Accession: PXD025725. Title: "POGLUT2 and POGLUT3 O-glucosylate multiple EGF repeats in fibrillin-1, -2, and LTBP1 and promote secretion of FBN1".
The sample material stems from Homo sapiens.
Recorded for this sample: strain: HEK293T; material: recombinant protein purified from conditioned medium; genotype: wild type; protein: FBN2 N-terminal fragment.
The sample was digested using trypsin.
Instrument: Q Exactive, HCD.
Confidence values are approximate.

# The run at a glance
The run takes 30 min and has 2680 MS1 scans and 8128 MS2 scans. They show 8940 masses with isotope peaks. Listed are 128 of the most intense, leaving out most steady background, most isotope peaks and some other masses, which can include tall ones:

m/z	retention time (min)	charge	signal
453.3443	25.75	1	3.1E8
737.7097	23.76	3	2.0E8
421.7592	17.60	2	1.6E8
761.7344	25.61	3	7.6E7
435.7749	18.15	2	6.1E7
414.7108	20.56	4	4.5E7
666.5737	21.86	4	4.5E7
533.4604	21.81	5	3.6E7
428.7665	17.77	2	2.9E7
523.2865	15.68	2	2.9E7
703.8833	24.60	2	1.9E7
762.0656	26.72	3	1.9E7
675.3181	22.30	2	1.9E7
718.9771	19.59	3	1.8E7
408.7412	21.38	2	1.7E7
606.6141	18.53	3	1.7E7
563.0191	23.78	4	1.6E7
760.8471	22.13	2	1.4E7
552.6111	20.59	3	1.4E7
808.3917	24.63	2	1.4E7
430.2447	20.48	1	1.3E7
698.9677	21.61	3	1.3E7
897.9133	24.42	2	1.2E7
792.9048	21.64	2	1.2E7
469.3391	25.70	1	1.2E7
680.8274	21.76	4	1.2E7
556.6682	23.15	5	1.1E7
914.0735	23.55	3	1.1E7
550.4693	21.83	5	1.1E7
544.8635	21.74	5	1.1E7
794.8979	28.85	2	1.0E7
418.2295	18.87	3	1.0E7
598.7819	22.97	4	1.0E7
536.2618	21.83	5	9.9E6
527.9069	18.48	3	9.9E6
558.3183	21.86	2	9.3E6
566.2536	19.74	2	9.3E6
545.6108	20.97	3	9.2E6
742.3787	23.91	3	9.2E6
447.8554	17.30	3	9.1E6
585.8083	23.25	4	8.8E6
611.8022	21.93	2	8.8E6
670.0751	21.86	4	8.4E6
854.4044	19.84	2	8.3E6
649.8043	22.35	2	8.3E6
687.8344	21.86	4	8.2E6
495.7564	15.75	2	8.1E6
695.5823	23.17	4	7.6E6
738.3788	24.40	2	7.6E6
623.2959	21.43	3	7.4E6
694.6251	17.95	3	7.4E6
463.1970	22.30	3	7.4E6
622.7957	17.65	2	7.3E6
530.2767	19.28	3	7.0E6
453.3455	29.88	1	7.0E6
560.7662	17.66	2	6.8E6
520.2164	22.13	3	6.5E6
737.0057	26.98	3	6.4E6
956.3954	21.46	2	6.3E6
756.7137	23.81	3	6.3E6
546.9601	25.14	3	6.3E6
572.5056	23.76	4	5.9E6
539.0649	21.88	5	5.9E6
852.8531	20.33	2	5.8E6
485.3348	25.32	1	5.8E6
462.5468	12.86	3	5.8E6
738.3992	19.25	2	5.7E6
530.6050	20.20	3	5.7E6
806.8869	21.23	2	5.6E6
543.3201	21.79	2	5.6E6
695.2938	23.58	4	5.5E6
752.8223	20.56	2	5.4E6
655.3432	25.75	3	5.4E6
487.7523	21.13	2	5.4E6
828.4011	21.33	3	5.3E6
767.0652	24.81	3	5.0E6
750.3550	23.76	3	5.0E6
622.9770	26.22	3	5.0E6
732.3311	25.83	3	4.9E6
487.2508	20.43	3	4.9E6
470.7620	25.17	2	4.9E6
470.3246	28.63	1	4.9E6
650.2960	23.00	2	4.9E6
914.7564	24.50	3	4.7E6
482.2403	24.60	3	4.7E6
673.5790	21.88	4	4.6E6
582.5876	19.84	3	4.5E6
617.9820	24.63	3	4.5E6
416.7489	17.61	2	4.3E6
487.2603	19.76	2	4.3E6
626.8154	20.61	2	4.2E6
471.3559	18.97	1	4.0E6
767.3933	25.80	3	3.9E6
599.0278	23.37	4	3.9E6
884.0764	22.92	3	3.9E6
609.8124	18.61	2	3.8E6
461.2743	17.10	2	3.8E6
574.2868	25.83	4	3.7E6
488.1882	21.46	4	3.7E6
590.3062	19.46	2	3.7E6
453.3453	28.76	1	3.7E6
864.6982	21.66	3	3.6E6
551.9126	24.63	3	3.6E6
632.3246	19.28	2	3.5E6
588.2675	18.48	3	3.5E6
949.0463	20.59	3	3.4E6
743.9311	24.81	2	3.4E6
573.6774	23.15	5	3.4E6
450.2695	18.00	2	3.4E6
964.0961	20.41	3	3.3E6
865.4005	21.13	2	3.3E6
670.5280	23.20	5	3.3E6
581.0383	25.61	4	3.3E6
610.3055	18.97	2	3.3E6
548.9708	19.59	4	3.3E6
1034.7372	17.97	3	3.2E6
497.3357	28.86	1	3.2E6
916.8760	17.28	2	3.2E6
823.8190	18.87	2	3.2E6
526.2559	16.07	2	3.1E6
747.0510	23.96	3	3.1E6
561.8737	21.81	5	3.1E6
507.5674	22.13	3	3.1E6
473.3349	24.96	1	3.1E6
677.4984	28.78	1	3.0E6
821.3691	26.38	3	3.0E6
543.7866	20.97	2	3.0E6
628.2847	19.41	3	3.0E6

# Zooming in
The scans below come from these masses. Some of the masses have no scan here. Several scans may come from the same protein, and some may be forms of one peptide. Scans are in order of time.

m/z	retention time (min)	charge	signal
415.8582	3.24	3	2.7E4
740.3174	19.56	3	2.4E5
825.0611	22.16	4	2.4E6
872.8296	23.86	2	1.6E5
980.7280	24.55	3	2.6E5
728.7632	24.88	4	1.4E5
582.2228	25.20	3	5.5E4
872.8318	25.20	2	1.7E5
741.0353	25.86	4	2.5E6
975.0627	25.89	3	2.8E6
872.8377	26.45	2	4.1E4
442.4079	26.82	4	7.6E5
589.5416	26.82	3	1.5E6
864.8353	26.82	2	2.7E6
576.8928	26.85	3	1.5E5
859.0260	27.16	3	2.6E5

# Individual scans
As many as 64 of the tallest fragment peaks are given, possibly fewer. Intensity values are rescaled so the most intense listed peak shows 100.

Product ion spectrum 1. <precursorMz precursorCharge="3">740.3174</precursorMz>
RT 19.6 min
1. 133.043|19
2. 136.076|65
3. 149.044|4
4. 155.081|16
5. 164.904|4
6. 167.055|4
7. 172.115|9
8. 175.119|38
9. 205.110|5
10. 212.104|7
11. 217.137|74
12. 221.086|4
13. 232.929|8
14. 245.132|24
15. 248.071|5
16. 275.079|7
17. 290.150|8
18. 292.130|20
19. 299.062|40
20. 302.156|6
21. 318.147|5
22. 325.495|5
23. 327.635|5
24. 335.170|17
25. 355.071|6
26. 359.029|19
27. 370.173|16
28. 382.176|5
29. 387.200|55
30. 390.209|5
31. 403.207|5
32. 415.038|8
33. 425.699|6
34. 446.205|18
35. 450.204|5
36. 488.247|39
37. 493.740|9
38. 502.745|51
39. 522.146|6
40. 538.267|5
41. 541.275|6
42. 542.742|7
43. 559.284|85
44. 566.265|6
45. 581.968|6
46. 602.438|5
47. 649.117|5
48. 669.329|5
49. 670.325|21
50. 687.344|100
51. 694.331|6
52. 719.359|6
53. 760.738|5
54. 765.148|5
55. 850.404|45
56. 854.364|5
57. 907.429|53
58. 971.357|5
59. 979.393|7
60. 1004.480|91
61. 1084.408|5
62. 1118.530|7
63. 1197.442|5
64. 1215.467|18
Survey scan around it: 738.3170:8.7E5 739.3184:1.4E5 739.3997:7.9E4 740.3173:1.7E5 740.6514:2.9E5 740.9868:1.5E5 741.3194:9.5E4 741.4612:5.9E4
Peak annotations: 175.119 = y1, 290.150 = y2, 387.200 = y3, 488.247 = y4, 559.284 = y5, 687.344 = y6, 850.404 = y7, 907.429 = y8, 1004.480 = y9, 502.745 = y9^2, 1118.530 = y10, 245.132 = b2, 302.156 = b3, 403.207 = b4, 566.265 = b5, 694.331 = b6, 854.364 = b7, 1215.467 = b10, 370.173 = y3-17, 541.275 = y5-18, 669.329 = y6-18, 670.325 = y6-17, 335.170 = y6-18^2, 493.740 = y9-18^2, 979.393 = y17-17^2, 1084.408 = b9-17, 1197.442 = b10-18, 217.137 = a2, 538.267 = a5, 155.081 = PG internal, 212.104 = NP internal, 248.071 = C[+57.0215]S internal, 292.130 = YQ internal, 318.147 = PGY internal, 446.205 = PGYQ internal, 522.146 = C[+57.0215]SC[+57.0215]N internal, 133.043 = Imm-C(cam), 136.076 = Imm-Y
Matches:
1) MIGTYQC[+57.0215]SC[+57.0215]NPGYQATPDR, 99%

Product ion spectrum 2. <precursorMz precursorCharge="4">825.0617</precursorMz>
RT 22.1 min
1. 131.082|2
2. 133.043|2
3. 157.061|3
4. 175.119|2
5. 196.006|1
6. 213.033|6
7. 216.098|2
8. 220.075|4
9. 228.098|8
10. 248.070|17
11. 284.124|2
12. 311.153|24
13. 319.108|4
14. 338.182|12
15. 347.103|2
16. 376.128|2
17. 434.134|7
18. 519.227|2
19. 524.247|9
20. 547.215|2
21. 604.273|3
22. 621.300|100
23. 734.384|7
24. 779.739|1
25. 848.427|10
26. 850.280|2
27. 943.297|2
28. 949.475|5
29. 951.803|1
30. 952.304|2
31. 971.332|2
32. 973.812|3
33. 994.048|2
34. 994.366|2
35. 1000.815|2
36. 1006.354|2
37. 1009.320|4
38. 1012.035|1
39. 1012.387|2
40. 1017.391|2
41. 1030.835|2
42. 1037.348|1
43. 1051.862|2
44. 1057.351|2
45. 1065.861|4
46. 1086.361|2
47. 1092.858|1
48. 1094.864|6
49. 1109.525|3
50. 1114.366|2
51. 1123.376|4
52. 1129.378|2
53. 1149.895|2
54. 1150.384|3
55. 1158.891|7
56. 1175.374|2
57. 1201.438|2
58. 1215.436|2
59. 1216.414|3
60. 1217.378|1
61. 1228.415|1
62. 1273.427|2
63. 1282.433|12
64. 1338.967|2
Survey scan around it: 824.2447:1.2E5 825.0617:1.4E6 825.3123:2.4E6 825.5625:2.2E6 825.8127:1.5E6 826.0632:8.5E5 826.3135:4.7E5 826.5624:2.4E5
Peak annotations: 175.119 = y1, 338.182 = y2, 524.247 = y4, 621.300 = y5, 311.153 = y5^2, 734.384 = y6, 848.427 = y7, 949.475 = y8, 248.070 = b2, 319.108 = b3, 434.134 = b4, 547.215 = b5, 604.273 = y5-17, 220.075 = a2, 519.227 = a5, 216.098 = TN internal, 284.124 = PGE internal, 347.103 = C[+57.0215]AD internal, 376.128 = C[+57.0215]TN internal, 133.043 = Imm-C(cam)
Matches:
1) SC[+57.0215]ADIDEC[+57.0215]ENNPDIC[+57.0215]DGGQC[+57.0215]TNIPGEYR plus a calcium ion in place of two protons (+37.947 Da), site not determined, 40%
2) something unlisted, 60%

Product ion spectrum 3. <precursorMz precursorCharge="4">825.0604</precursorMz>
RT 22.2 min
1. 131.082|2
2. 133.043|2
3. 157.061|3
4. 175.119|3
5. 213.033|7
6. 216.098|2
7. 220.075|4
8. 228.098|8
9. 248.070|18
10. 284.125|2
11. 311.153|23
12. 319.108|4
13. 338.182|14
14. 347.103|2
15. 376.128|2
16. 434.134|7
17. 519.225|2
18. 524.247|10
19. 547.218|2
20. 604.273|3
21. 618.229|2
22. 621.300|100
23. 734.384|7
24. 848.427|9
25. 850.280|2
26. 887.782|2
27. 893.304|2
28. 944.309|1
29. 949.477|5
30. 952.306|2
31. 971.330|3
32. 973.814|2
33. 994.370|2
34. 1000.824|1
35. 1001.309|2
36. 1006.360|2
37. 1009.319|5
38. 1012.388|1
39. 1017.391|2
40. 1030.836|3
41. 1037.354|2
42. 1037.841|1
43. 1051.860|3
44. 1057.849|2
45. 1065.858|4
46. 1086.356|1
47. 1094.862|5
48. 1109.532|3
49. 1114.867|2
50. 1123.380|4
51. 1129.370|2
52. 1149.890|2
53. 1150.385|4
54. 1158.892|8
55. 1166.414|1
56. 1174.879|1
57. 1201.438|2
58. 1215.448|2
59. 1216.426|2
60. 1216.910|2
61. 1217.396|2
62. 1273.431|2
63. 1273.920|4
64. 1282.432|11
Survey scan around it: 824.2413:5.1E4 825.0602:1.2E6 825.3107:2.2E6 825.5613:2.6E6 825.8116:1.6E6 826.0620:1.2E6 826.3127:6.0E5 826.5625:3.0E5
Peak annotations: 175.119 = y1, 338.182 = y2, 524.247 = y4, 621.300 = y5, 311.153 = y5^2, 734.384 = y6, 848.427 = y7, 949.477 = y8, 248.070 = b2, 319.108 = b3, 434.134 = b4, 547.218 = b5, 604.273 = y5-17, 220.075 = a2, 519.225 = a5, 216.098 = TN internal, 284.125 = PGE internal, 347.103 = C[+57.0215]AD internal, 376.128 = C[+57.0215]TN internal, 133.043 = Imm-C(cam)
Matches:
1) SC[+57.0215]ADIDEC[+57.0215]ENNPDIC[+57.0215]DGGQC[+57.0215]TNIPGEYR with a calcium ion in place of two protons (+37.947 Da); the site is not settled, 40%
2) something unlisted, 60%

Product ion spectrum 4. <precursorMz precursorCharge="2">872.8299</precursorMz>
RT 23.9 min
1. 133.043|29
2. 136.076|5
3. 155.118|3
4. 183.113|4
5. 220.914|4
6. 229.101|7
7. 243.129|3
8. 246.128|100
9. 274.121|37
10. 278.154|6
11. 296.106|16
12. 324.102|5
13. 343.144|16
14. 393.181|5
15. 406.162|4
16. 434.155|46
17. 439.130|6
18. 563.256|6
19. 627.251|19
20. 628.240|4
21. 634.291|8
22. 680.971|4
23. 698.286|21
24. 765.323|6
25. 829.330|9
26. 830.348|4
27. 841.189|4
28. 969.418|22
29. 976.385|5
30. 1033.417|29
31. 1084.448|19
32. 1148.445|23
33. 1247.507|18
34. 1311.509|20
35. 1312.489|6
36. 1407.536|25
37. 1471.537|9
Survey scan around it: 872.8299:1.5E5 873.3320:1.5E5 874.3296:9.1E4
Peak annotations: 278.154 = y2, 393.181 = y3, 627.251 = y5, 698.286 = y6, 829.330 = y7, 1033.417 = y9, 1148.445 = y10, 1311.509 = y11, 1471.537 = y12, 274.121 = b2, 434.155 = b3, 634.291 = y6-64, 765.323 = y7-64, 969.418 = y9-64, 1084.448 = y10-64, 1247.507 = y11-64, 1407.536 = y12-64, 133.043 = a1, 246.128 = a2, 406.162 = a3, 296.106 = C[+57.0215]Y-28 internal, 324.102 = C[+57.0215]Y internal, 439.130 = C[+57.0215]YD internal, 136.076 = Imm-Y
Matches:
1) C[+57.0215]LC[+57.0215]YDGFMASM[+15.9949]DMK, 99%

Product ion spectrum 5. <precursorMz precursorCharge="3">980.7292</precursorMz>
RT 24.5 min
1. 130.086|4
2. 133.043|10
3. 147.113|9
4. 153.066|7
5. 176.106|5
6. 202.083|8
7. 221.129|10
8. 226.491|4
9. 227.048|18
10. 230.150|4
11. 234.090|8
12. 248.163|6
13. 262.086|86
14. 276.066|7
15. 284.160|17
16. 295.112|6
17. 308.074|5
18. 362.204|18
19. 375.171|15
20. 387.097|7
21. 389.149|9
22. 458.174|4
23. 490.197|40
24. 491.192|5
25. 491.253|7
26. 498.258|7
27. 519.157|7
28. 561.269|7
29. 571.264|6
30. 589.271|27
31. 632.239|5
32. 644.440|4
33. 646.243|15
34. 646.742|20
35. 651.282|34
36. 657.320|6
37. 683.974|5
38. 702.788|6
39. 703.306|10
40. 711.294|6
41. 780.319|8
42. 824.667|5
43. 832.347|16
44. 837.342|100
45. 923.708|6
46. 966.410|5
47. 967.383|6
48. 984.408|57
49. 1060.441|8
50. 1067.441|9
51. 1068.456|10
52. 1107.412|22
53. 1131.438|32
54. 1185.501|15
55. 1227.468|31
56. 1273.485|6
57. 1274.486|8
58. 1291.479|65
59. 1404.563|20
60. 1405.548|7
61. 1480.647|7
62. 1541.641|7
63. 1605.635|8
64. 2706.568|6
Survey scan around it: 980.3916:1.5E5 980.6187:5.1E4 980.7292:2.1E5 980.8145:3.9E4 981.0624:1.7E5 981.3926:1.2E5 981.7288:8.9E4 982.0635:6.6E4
Peak annotations: 147.113 = y1, 248.163 = y2, 362.204 = y3, 491.253 = y4, 651.282 = y5, 780.319 = y6, 837.342 = y7, 984.408 = y8, 1131.438 = y9, 1291.479 = y10, 646.243 = y10^2, 1404.563 = y11, 702.788 = y11^2, 1605.635 = y13, 262.086 = b2, 375.171 = b3, 490.197 = b4, 589.271 = b5, 703.306 = b6, 832.347 = b7, 1107.412 = b9, 130.086 = y1-17, 230.150 = y2-18, 966.410 = y8-18, 967.383 = y8-17, 1273.485 = y10-18, 1541.641 = y13-64, 1274.486 = y21-17^2, 571.264 = b5-18, 234.090 = a2, 561.269 = a5, 202.083 = NS internal, 276.066 = C[+57.0215]D internal, 295.112 = M[+15.9949]F internal, 308.074 = C[+57.0215]M[+15.9949] internal, 389.149 = C[+57.0215]ID internal, 133.043 = Imm-C(cam), 646.742 = y10^2 13C
Matches:
1) TC[+57.0215]IDVNEC[+57.0215]DLNSNIC[+57.0215]M[+15.9949]FGEC[+57.0215]ENTK as its M+1 isotope, 98%

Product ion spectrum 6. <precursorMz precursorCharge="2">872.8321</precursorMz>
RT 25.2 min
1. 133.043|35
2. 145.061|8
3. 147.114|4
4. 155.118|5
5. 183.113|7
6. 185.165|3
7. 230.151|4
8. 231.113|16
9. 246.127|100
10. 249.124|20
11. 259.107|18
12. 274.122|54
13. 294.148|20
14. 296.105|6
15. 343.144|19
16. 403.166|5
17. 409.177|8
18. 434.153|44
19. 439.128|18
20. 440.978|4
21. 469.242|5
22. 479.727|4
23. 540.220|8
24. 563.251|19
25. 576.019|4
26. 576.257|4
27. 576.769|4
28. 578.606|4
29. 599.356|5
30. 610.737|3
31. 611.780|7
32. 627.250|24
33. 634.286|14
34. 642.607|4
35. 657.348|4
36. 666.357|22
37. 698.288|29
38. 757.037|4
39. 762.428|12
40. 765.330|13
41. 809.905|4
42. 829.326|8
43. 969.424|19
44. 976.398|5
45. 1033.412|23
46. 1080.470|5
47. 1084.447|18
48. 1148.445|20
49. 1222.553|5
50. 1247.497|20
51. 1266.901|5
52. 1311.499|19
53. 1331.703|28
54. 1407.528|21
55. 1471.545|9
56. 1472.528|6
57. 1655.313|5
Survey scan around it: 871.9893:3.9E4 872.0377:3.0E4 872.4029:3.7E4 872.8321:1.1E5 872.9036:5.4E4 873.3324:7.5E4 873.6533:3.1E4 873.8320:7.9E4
The same precursor as scan 4. A modification may sit on another residue here, which would move the fragments between the two sites. Recurring here: that scan's b3, y5, y6, y7, y9, y10, y11 and y12.
Peak annotations: 147.114 = y1, 294.148 = y2, 409.177 = y3, 540.220 = y4, 627.250 = y5, 698.288 = y6, 829.326 = y7, 976.398 = y8, 1033.412 = y9, 1148.445 = y10, 1311.499 = y11, 1471.545 = y12, 274.122 = b2, 434.153 = b3, 230.151 = y2-64, 563.251 = y5-64, 634.286 = y6-64, 765.330 = y7-64, 969.424 = y9-64, 1084.447 = y10-64, 133.043 = a1, 246.127 = a2, 439.128 = C[+57.0215]YD internal
Matches:
1) C[+57.0215]LC[+57.0215]YDGFMASMDM[+15.9949]K, 99%

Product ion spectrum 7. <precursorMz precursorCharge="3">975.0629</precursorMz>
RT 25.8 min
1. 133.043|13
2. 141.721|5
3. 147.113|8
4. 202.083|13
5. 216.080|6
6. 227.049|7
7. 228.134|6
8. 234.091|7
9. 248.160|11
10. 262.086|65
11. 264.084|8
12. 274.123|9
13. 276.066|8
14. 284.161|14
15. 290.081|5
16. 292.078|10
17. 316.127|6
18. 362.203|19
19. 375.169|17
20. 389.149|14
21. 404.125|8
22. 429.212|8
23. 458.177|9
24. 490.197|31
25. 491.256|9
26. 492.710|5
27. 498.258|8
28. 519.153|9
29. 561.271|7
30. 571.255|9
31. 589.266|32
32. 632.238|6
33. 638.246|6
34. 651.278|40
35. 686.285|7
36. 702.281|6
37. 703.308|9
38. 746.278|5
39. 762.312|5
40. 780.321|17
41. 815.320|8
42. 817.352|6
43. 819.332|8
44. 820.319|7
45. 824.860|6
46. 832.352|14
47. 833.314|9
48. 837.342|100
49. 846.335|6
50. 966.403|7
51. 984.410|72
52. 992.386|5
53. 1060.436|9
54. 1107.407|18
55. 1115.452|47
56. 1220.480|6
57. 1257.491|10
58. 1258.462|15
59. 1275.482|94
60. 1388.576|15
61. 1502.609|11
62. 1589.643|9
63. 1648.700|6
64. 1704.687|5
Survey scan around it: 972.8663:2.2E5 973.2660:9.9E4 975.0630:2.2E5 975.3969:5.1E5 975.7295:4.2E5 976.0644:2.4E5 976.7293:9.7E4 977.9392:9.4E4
Peak annotations: 147.113 = y1, 248.160 = y2, 362.203 = y3, 651.278 = y5, 780.321 = y6, 837.342 = y7, 984.410 = y8, 492.710 = y8^2, 1115.452 = y9, 1275.482 = y10, 638.246 = y10^2, 1388.576 = y11, 1502.609 = y12, 1589.643 = y13, 966.403 = y16^2, 262.086 = b2, 375.169 = b3, 490.197 = b4, 589.266 = b5, 703.308 = b6, 832.352 = b7, 992.386 = b8, 1107.407 = b9, 1648.700 = b14, 762.312 = y6-18, 819.332 = y7-18, 820.319 = y7-17, 1258.462 = y10-17, 571.255 = b5-18, 686.285 = b6-17, 815.320 = b7-17, 234.091 = a2, 561.271 = a5, 202.083 = NS internal, 228.134 = LN internal, 264.084 = C[+57.0215]M-28 internal, 274.123 = C[+57.0215]I internal, 276.066 = C[+57.0215]D internal, 290.081 = EC[+57.0215] internal, 292.078 = C[+57.0215]M internal, 316.127 = NSN internal, 389.149 = C[+57.0215]ID internal, 404.125 = NEC[+57.0215] internal, 429.212 = LNSN internal, 519.153 = NEC[+57.0215]D internal, 133.043 = Imm-C(cam)
Matches:
1) TC[+57.0215]IDVNEC[+57.0215]DLNSNIC[+57.0215]MFGEC[+57.0215]ENTK, 99%

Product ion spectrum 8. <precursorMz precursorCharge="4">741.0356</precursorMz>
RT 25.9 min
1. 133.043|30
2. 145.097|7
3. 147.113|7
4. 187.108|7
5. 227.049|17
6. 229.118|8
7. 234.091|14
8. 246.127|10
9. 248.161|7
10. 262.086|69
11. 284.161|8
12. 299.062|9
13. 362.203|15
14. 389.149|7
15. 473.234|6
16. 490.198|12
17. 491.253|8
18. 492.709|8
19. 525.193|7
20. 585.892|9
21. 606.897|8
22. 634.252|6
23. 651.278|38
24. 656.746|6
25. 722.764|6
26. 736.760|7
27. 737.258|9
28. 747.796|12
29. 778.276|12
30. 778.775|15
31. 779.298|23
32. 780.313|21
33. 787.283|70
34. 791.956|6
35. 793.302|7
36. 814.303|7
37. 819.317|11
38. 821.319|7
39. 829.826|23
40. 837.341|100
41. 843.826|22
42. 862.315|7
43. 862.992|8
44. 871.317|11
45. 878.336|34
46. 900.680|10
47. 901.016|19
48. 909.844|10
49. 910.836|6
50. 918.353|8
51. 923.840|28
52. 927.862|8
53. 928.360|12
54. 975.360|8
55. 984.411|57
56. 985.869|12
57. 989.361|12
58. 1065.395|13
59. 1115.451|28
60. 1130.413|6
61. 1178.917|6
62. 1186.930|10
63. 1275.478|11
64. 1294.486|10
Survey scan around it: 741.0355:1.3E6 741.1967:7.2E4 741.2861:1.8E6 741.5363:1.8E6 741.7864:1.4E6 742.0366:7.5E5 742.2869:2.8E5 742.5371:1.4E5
Peak annotations: no ion series assigned
Matches: no peptide assigned

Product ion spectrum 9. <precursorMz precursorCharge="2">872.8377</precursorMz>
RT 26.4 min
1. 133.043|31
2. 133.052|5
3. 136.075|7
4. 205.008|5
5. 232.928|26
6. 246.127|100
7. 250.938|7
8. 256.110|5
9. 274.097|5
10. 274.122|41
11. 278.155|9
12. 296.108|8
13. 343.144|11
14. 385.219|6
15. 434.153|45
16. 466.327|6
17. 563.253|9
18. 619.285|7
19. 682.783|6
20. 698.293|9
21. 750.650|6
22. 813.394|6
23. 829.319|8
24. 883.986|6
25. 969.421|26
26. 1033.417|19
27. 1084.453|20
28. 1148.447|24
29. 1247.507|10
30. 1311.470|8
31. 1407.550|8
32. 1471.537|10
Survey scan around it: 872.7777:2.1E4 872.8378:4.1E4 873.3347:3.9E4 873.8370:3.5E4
The same precursor as scan 6. A modification may sit on another residue here, which would move the fragments between the two sites. Recurring here: scan 6's b2, b3, y6, y7, y9, y10 and y12.
Peak annotations: 278.155 = y2, 698.293 = y6, 829.319 = y7, 1033.417 = y9, 1148.447 = y10, 1471.537 = y12, 274.122 = b2, 434.153 = b3, 563.253 = y5-64, 969.421 = y9-64, 1084.453 = y10-64, 1247.507 = y11-64, 256.110 = b2-18, 133.043 = a1, 246.127 = a2, 136.075 = Imm-Y
Matches:
1) C[+57.0215]LC[+57.0215]YDGFMASM[+15.9949]DMK, 75%
2) C[+57.0215]LC[+57.0215]YDGFM[+15.9949]ASMDMK, 10%
3) something unlisted, 15%

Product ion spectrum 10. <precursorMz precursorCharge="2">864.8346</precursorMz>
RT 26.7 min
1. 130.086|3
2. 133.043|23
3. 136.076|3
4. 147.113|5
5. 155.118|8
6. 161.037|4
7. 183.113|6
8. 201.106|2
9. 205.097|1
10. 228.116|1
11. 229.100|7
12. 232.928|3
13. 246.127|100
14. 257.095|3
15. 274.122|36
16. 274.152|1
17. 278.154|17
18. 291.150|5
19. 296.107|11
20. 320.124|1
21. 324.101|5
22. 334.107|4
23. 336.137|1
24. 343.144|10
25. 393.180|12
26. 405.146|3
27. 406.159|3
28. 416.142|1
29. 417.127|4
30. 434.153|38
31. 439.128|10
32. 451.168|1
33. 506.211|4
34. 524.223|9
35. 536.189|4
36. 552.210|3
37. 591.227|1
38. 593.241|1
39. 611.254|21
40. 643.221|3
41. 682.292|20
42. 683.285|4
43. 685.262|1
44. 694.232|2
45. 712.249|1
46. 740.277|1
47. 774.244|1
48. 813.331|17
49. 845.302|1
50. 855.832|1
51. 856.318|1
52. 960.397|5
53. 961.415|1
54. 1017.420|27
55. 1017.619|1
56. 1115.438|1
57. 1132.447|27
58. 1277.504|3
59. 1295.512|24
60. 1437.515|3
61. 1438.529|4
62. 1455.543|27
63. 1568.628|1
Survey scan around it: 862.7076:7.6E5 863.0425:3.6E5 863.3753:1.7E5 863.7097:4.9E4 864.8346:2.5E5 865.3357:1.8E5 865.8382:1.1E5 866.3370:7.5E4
Compared with scan 4, the neutral mass is about 15.99 Da lighter. The peaks in common include scan 4's b2, b3, y2 and y3. Shifted by that mass: scan 4's y5 to 611.254, y6 to 682.292, y7 to 813.331, y9 to 1017.420, y10 to 1132.447.
Peak annotations: 147.113 = y1, 278.154 = y2, 393.180 = y3, 524.223 = y4, 611.254 = y5, 682.292 = y6, 813.331 = y7, 960.397 = y8, 1017.420 = y9, 1132.447 = y10, 1295.512 = y11, 1455.543 = y12, 1568.628 = y13, 274.122 = b2, 434.153 = b3, 712.249 = b5, 130.086 = y1-17, 506.211 = y4-18, 593.241 = y5-18, 1277.504 = y11-18, 416.142 = b3-18, 694.232 = b5-18, 133.043 = a1, 246.127 = a2, 406.159 = a3, 855.832 = precursor-18^2, 856.318 = precursor-17^2, 205.097 = GF internal, 296.107 = C[+57.0215]Y-28 internal, 320.124 = DGF internal, 324.101 = C[+57.0215]Y internal, 334.107 = SMD internal, 336.137 = GFM internal, 405.146 = ASMD internal, 439.128 = C[+57.0215]YD internal, 451.168 = DGFM internal, 552.210 = LC[+57.0215]YD internal, 136.076 = Imm-Y
Matches:
1) C[+57.0215]LC[+57.0215]YDGFMASMDMK, 99%

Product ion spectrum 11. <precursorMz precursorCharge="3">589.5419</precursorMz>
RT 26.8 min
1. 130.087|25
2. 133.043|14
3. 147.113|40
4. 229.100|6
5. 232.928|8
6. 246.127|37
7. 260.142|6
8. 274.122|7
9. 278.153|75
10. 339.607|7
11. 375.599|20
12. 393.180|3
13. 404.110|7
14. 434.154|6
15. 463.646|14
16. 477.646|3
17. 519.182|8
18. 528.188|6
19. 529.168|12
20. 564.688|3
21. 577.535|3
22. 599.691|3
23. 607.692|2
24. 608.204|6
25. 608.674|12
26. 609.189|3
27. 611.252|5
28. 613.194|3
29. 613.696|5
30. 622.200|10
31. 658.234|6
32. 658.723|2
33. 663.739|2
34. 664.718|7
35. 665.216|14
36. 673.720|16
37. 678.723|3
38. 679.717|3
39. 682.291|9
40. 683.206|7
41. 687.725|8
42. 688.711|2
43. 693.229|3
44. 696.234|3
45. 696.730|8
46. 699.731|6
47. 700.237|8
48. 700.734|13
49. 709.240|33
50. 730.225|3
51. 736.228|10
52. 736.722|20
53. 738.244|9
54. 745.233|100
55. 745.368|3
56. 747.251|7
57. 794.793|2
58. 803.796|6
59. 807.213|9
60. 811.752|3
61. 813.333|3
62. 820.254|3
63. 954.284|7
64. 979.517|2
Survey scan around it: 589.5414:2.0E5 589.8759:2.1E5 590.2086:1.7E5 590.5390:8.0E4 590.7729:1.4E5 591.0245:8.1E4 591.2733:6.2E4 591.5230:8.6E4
Compared with scan 10, the neutral mass is about 37.95 Da heavier. Recurring here: that scan's b2, b3, y1, y2, y3, y5, y6 and y7.
Peak annotations: 147.113 = y1, 278.153 = y2, 393.180 = y3, 611.252 = y5, 682.291 = y6, 813.333 = y7, 747.251 = y12^2, 803.796 = y13^2, 274.122 = b2, 434.154 = b3, 807.213 = b6, 954.284 = b7, 130.087 = y1-17, 260.142 = y2-18, 658.234 = y11-18^2, 658.723 = y11-17^2, 738.244 = y12-18^2, 794.793 = y13-18^2, 133.043 = a1, 246.127 = a2
Matches:
1) C[+57.0215]LC[+57.0215]YDGFMASMDMK plus a calcium ion in place of two protons (+37.947 Da), site not determined, 90%

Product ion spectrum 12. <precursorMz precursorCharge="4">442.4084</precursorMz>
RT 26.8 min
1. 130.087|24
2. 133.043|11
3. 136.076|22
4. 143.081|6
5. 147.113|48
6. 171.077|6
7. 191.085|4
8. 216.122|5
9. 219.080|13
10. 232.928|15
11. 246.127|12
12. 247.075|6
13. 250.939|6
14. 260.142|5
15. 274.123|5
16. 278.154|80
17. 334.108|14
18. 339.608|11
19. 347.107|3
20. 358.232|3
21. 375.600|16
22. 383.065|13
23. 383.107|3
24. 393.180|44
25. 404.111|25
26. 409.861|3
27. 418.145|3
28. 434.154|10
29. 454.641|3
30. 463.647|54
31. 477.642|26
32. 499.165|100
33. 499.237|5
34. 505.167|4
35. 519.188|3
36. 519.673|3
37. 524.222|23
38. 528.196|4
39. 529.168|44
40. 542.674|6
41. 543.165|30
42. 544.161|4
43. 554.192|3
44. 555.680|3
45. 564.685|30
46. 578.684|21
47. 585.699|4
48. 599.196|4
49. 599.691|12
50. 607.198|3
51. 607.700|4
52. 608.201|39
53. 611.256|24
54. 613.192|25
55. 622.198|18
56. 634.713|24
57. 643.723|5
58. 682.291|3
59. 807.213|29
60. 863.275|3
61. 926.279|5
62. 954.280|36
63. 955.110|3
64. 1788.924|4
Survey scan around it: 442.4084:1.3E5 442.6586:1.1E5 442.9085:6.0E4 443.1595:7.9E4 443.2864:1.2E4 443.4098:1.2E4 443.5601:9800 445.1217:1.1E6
Same neutral mass as scan 11, at another charge and at about the same time. Recurring here: that scan's b3, b6, b7, y1, y2, y3, y5 and y6.
Peak annotations: 147.113 = y1, 278.154 = y2, 393.180 = y3, 524.222 = y4, 611.256 = y5, 682.291 = y6, 585.699 = y10^2, 274.123 = b2, 434.154 = b3, 807.213 = b6, 954.280 = b7, 130.087 = y1-17, 260.142 = y2-18, 133.043 = a1, 246.127 = a2, 334.108 = SMD internal, 136.076 = Imm-Y
Matches:
1) C[+57.0215]LC[+57.0215]YDGFMASMDMK, carrying a calcium ion in place of two protons (+37.947 Da) at an undetermined site, 90%

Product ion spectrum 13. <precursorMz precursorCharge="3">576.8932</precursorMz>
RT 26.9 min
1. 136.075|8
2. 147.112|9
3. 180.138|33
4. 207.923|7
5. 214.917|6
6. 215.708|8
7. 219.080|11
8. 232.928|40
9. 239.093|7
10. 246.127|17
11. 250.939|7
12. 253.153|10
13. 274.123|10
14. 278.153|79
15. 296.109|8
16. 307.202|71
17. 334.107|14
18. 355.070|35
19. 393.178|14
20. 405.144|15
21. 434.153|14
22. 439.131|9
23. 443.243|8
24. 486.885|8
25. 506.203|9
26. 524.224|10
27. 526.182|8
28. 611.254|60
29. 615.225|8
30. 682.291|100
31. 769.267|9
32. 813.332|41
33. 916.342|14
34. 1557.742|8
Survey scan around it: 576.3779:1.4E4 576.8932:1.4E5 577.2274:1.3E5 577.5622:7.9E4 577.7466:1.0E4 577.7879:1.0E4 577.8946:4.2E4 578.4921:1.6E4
The same neutral mass as scan 10, in a different charge state and at about the same time. The peaks in common include scan 10's b3, y1, y2, y3, y4, y5, y6 and y7.
Peak annotations: 147.112 = y1, 278.153 = y2, 393.178 = y3, 524.224 = y4, 611.254 = y5, 682.291 = y6, 813.332 = y7, 274.123 = b2, 434.153 = b3, 769.267 = b6, 916.342 = b7, 246.127 = a2, 219.080 = SM internal, 334.107 = SMD internal, 405.144 = ASMD internal, 439.131 = C[+57.0215]YD internal, 136.075 = Imm-Y
Matches:
1) C[+57.0215]LC[+57.0215]YDGFMASMDMK, 99%

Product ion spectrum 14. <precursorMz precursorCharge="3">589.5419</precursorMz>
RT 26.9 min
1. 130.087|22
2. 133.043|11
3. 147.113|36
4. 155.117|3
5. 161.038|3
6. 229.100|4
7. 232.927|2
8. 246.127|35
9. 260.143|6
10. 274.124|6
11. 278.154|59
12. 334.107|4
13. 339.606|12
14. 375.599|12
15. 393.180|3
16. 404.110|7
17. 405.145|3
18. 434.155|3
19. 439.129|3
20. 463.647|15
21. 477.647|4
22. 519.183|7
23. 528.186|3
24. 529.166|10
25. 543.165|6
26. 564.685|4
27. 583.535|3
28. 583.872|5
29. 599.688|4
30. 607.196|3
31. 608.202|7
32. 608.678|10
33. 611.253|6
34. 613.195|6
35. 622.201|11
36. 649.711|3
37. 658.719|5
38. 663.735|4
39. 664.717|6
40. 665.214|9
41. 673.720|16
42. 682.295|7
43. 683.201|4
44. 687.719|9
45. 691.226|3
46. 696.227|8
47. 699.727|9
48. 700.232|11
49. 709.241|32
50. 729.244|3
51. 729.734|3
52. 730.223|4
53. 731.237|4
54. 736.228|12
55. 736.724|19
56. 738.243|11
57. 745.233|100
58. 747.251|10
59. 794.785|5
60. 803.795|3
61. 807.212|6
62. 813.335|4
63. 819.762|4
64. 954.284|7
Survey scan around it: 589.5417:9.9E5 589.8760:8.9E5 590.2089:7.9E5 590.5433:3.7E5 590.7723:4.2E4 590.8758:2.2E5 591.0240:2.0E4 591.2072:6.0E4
Same precursor as scan 11 and at about the same time. Shared peaks include scan 11's y1, y2, y3, y5, y6, y7, y12^2 and y13^2.
Peak annotations: 147.113 = y1, 278.154 = y2, 393.180 = y3, 611.253 = y5, 682.295 = y6, 813.335 = y7, 747.251 = y12^2, 803.795 = y13^2, 274.124 = b2, 434.155 = b3, 807.212 = b6, 954.284 = b7, 130.087 = y1-17, 260.143 = y2-18, 658.719 = y11-17^2, 738.243 = y12-18^2, 794.785 = y13-18^2, 133.043 = a1, 246.127 = a2, 583.535 = precursor-18^3, 583.872 = precursor-17^3, 334.107 = SMD internal, 405.145 = ASMD internal
Matches:
1) C[+57.0215]LC[+57.0215]YDGFMASMDMK, carrying a calcium ion in place of two protons (+37.947 Da) at an undetermined site, 90%

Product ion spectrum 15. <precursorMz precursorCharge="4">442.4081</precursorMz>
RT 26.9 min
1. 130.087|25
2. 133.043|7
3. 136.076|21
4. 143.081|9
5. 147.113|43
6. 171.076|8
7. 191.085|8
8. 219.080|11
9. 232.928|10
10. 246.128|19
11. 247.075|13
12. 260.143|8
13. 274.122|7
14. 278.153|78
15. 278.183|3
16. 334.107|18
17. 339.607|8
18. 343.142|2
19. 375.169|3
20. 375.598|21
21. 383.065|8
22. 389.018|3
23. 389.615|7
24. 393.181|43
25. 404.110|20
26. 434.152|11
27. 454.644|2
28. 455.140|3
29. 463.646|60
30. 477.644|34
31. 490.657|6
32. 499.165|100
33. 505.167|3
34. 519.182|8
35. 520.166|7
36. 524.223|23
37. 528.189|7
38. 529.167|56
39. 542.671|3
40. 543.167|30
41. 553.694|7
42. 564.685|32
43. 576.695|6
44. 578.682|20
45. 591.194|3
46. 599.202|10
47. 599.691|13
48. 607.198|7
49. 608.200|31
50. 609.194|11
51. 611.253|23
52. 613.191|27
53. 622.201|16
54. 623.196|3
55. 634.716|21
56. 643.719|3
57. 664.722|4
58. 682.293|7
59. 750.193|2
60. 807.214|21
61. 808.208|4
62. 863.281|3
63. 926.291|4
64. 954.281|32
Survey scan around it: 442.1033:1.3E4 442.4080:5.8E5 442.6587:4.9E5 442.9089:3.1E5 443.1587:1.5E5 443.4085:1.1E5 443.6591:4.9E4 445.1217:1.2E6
The same neutral mass as scan 11, at another charge and at about the same time. Shared peaks include scan 11's b3, b6, b7, y1, y2, y3, y5 and y6.
Peak annotations: 147.113 = y1, 278.153 = y2, 393.181 = y3, 524.223 = y4, 611.253 = y5, 682.293 = y6, 274.122 = b2, 434.152 = b3, 750.193 = b5, 807.214 = b6, 954.281 = b7, 130.087 = y1-17, 260.143 = y2-18, 375.169 = y3-18, 576.695 = y10-18^2, 133.043 = a1, 246.128 = a2, 926.291 = a7, 334.107 = SMD internal, 136.076 = Imm-Y
Matches:
1) C[+57.0215]LC[+57.0215]YDGFMASMDMK, carrying a calcium ion in place of two protons (+37.947 Da) at an undetermined site, 90%

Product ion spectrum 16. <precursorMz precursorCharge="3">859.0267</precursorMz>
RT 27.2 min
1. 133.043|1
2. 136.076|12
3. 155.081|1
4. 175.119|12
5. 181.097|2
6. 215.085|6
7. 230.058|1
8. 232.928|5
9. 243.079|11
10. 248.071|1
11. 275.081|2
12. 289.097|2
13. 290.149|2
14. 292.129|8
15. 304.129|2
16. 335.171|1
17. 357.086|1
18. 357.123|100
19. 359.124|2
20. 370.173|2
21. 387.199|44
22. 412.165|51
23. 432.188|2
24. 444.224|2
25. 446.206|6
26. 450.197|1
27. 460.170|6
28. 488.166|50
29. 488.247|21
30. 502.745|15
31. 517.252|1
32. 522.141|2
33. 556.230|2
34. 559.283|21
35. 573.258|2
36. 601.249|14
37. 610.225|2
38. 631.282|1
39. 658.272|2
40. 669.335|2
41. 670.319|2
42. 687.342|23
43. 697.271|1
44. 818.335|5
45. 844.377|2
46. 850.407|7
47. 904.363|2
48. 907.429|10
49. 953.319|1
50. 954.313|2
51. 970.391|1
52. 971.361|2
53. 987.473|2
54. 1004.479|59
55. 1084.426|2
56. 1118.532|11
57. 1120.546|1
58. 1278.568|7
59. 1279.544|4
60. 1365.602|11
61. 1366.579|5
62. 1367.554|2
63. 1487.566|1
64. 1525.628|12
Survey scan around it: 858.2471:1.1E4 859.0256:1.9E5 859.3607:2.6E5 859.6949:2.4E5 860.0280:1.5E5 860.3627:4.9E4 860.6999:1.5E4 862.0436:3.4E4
Against scan 1, this peptide measures about 356.13 Da heavier. Recurring here: scan 1's y4, y5, y6, y7, y8, y9, y9^2 and y10. Shifted by that mass: scan 1's b2 to 601.249 (b5 here), b3 to 658.272 (b6 here).
Peak annotations: 175.119 = y1, 290.149 = y2, 387.199 = y3, 488.247 = y4, 559.283 = y5, 687.342 = y6, 850.407 = y7, 907.429 = y8, 1004.479 = y9, 502.745 = y9^2, 1118.532 = y10, 1278.568 = y11, 1365.602 = y12, 1525.628 = y13, 243.079 = b2, 357.123 = b3, 488.166 = b4, 601.249 = b5, 658.272 = b6, 370.173 = y3-17, 669.335 = y6-18, 670.319 = y6-17, 335.171 = y6-18^2, 818.335 = y14-18^2, 904.363 = b8-18, 215.085 = a2, 460.170 = a4, 573.258 = a5, 155.081 = PG internal, 230.058 = C[+57.0215]S-18 internal, 248.071 = C[+57.0215]S internal, 275.081 = C[+57.0215]N internal, 289.097 = QC[+57.0215] internal, 292.129 = YQ internal, 432.188 = NPGY internal, 446.206 = PGYQ internal, 450.197 = GTYQ internal, 133.043 = Imm-C(cam), 136.076 = Imm-Y
Matches:
1) C[+39.9949]VNMIGTYQC[+57.0215]SC[+57.0215]NPGYQATPDR, 75%
2) something unlisted, 25%

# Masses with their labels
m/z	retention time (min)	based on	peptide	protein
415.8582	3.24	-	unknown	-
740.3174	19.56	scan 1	MIGTYQC[+57.0215]SC[+57.0215]NPGYQATPDR	FBN2
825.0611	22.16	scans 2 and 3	SC[+57.0215]ADIDEC[+57.0215]ENNPDIC[+57.0215]DGGQC[+57.0215]TNIPGEYR with a calcium ion in place of two protons (+37.947 Da) (unlocalised) (only a guess)	FBN2, if the peptide is right
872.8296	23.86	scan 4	C[+57.0215]LC[+57.0215]YDGFMASM[+15.9949]DMK	FBN2
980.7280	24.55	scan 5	TC[+57.0215]IDVNEC[+57.0215]DLNSNIC[+57.0215]M[+15.9949]FGEC[+57.0215]ENTK as its M+1 isotope	FBN2
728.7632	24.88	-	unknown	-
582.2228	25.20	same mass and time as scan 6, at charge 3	C[+57.0215]LC[+57.0215]YDGFMASMDM[+15.9949]K	FBN2
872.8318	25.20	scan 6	C[+57.0215]LC[+57.0215]YDGFMASMDM[+15.9949]K	FBN2
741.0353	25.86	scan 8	unknown	-
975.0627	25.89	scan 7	TC[+57.0215]IDVNEC[+57.0215]DLNSNIC[+57.0215]MFGEC[+57.0215]ENTK	FBN2
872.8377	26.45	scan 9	C[+57.0215]LC[+57.0215]YDGFMASM[+15.9949]DMK (site uncertain)	FBN2
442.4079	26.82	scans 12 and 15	C[+57.0215]LC[+57.0215]YDGFMASMDMK and a calcium ion in place of two protons (+37.947 Da), position not fixed by the fragments	FBN2
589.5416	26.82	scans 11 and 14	C[+57.0215]LC[+57.0215]YDGFMASMDMK with a calcium ion in place of two protons (+37.947 Da); the site is not settled	FBN2
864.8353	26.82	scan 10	C[+57.0215]LC[+57.0215]YDGFMASMDMK	FBN2
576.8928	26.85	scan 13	C[+57.0215]LC[+57.0215]YDGFMASMDMK	FBN2
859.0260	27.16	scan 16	C[+39.9949]VNMIGTYQC[+57.0215]SC[+57.0215]NPGYQATPDR (uncertain)	FBN2, if the peptide is right

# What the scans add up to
- Scans 1, 4, 5, 6, 7, 9, 10, 11, 12, 13, 14 and 15: 3 peptides of Fibrillin-2 (FBN2, P35556). These scans cover residues 1219-1237 and 1308-1345 of its 2912 residues. Scans 2, 3 and 16 may belong here too.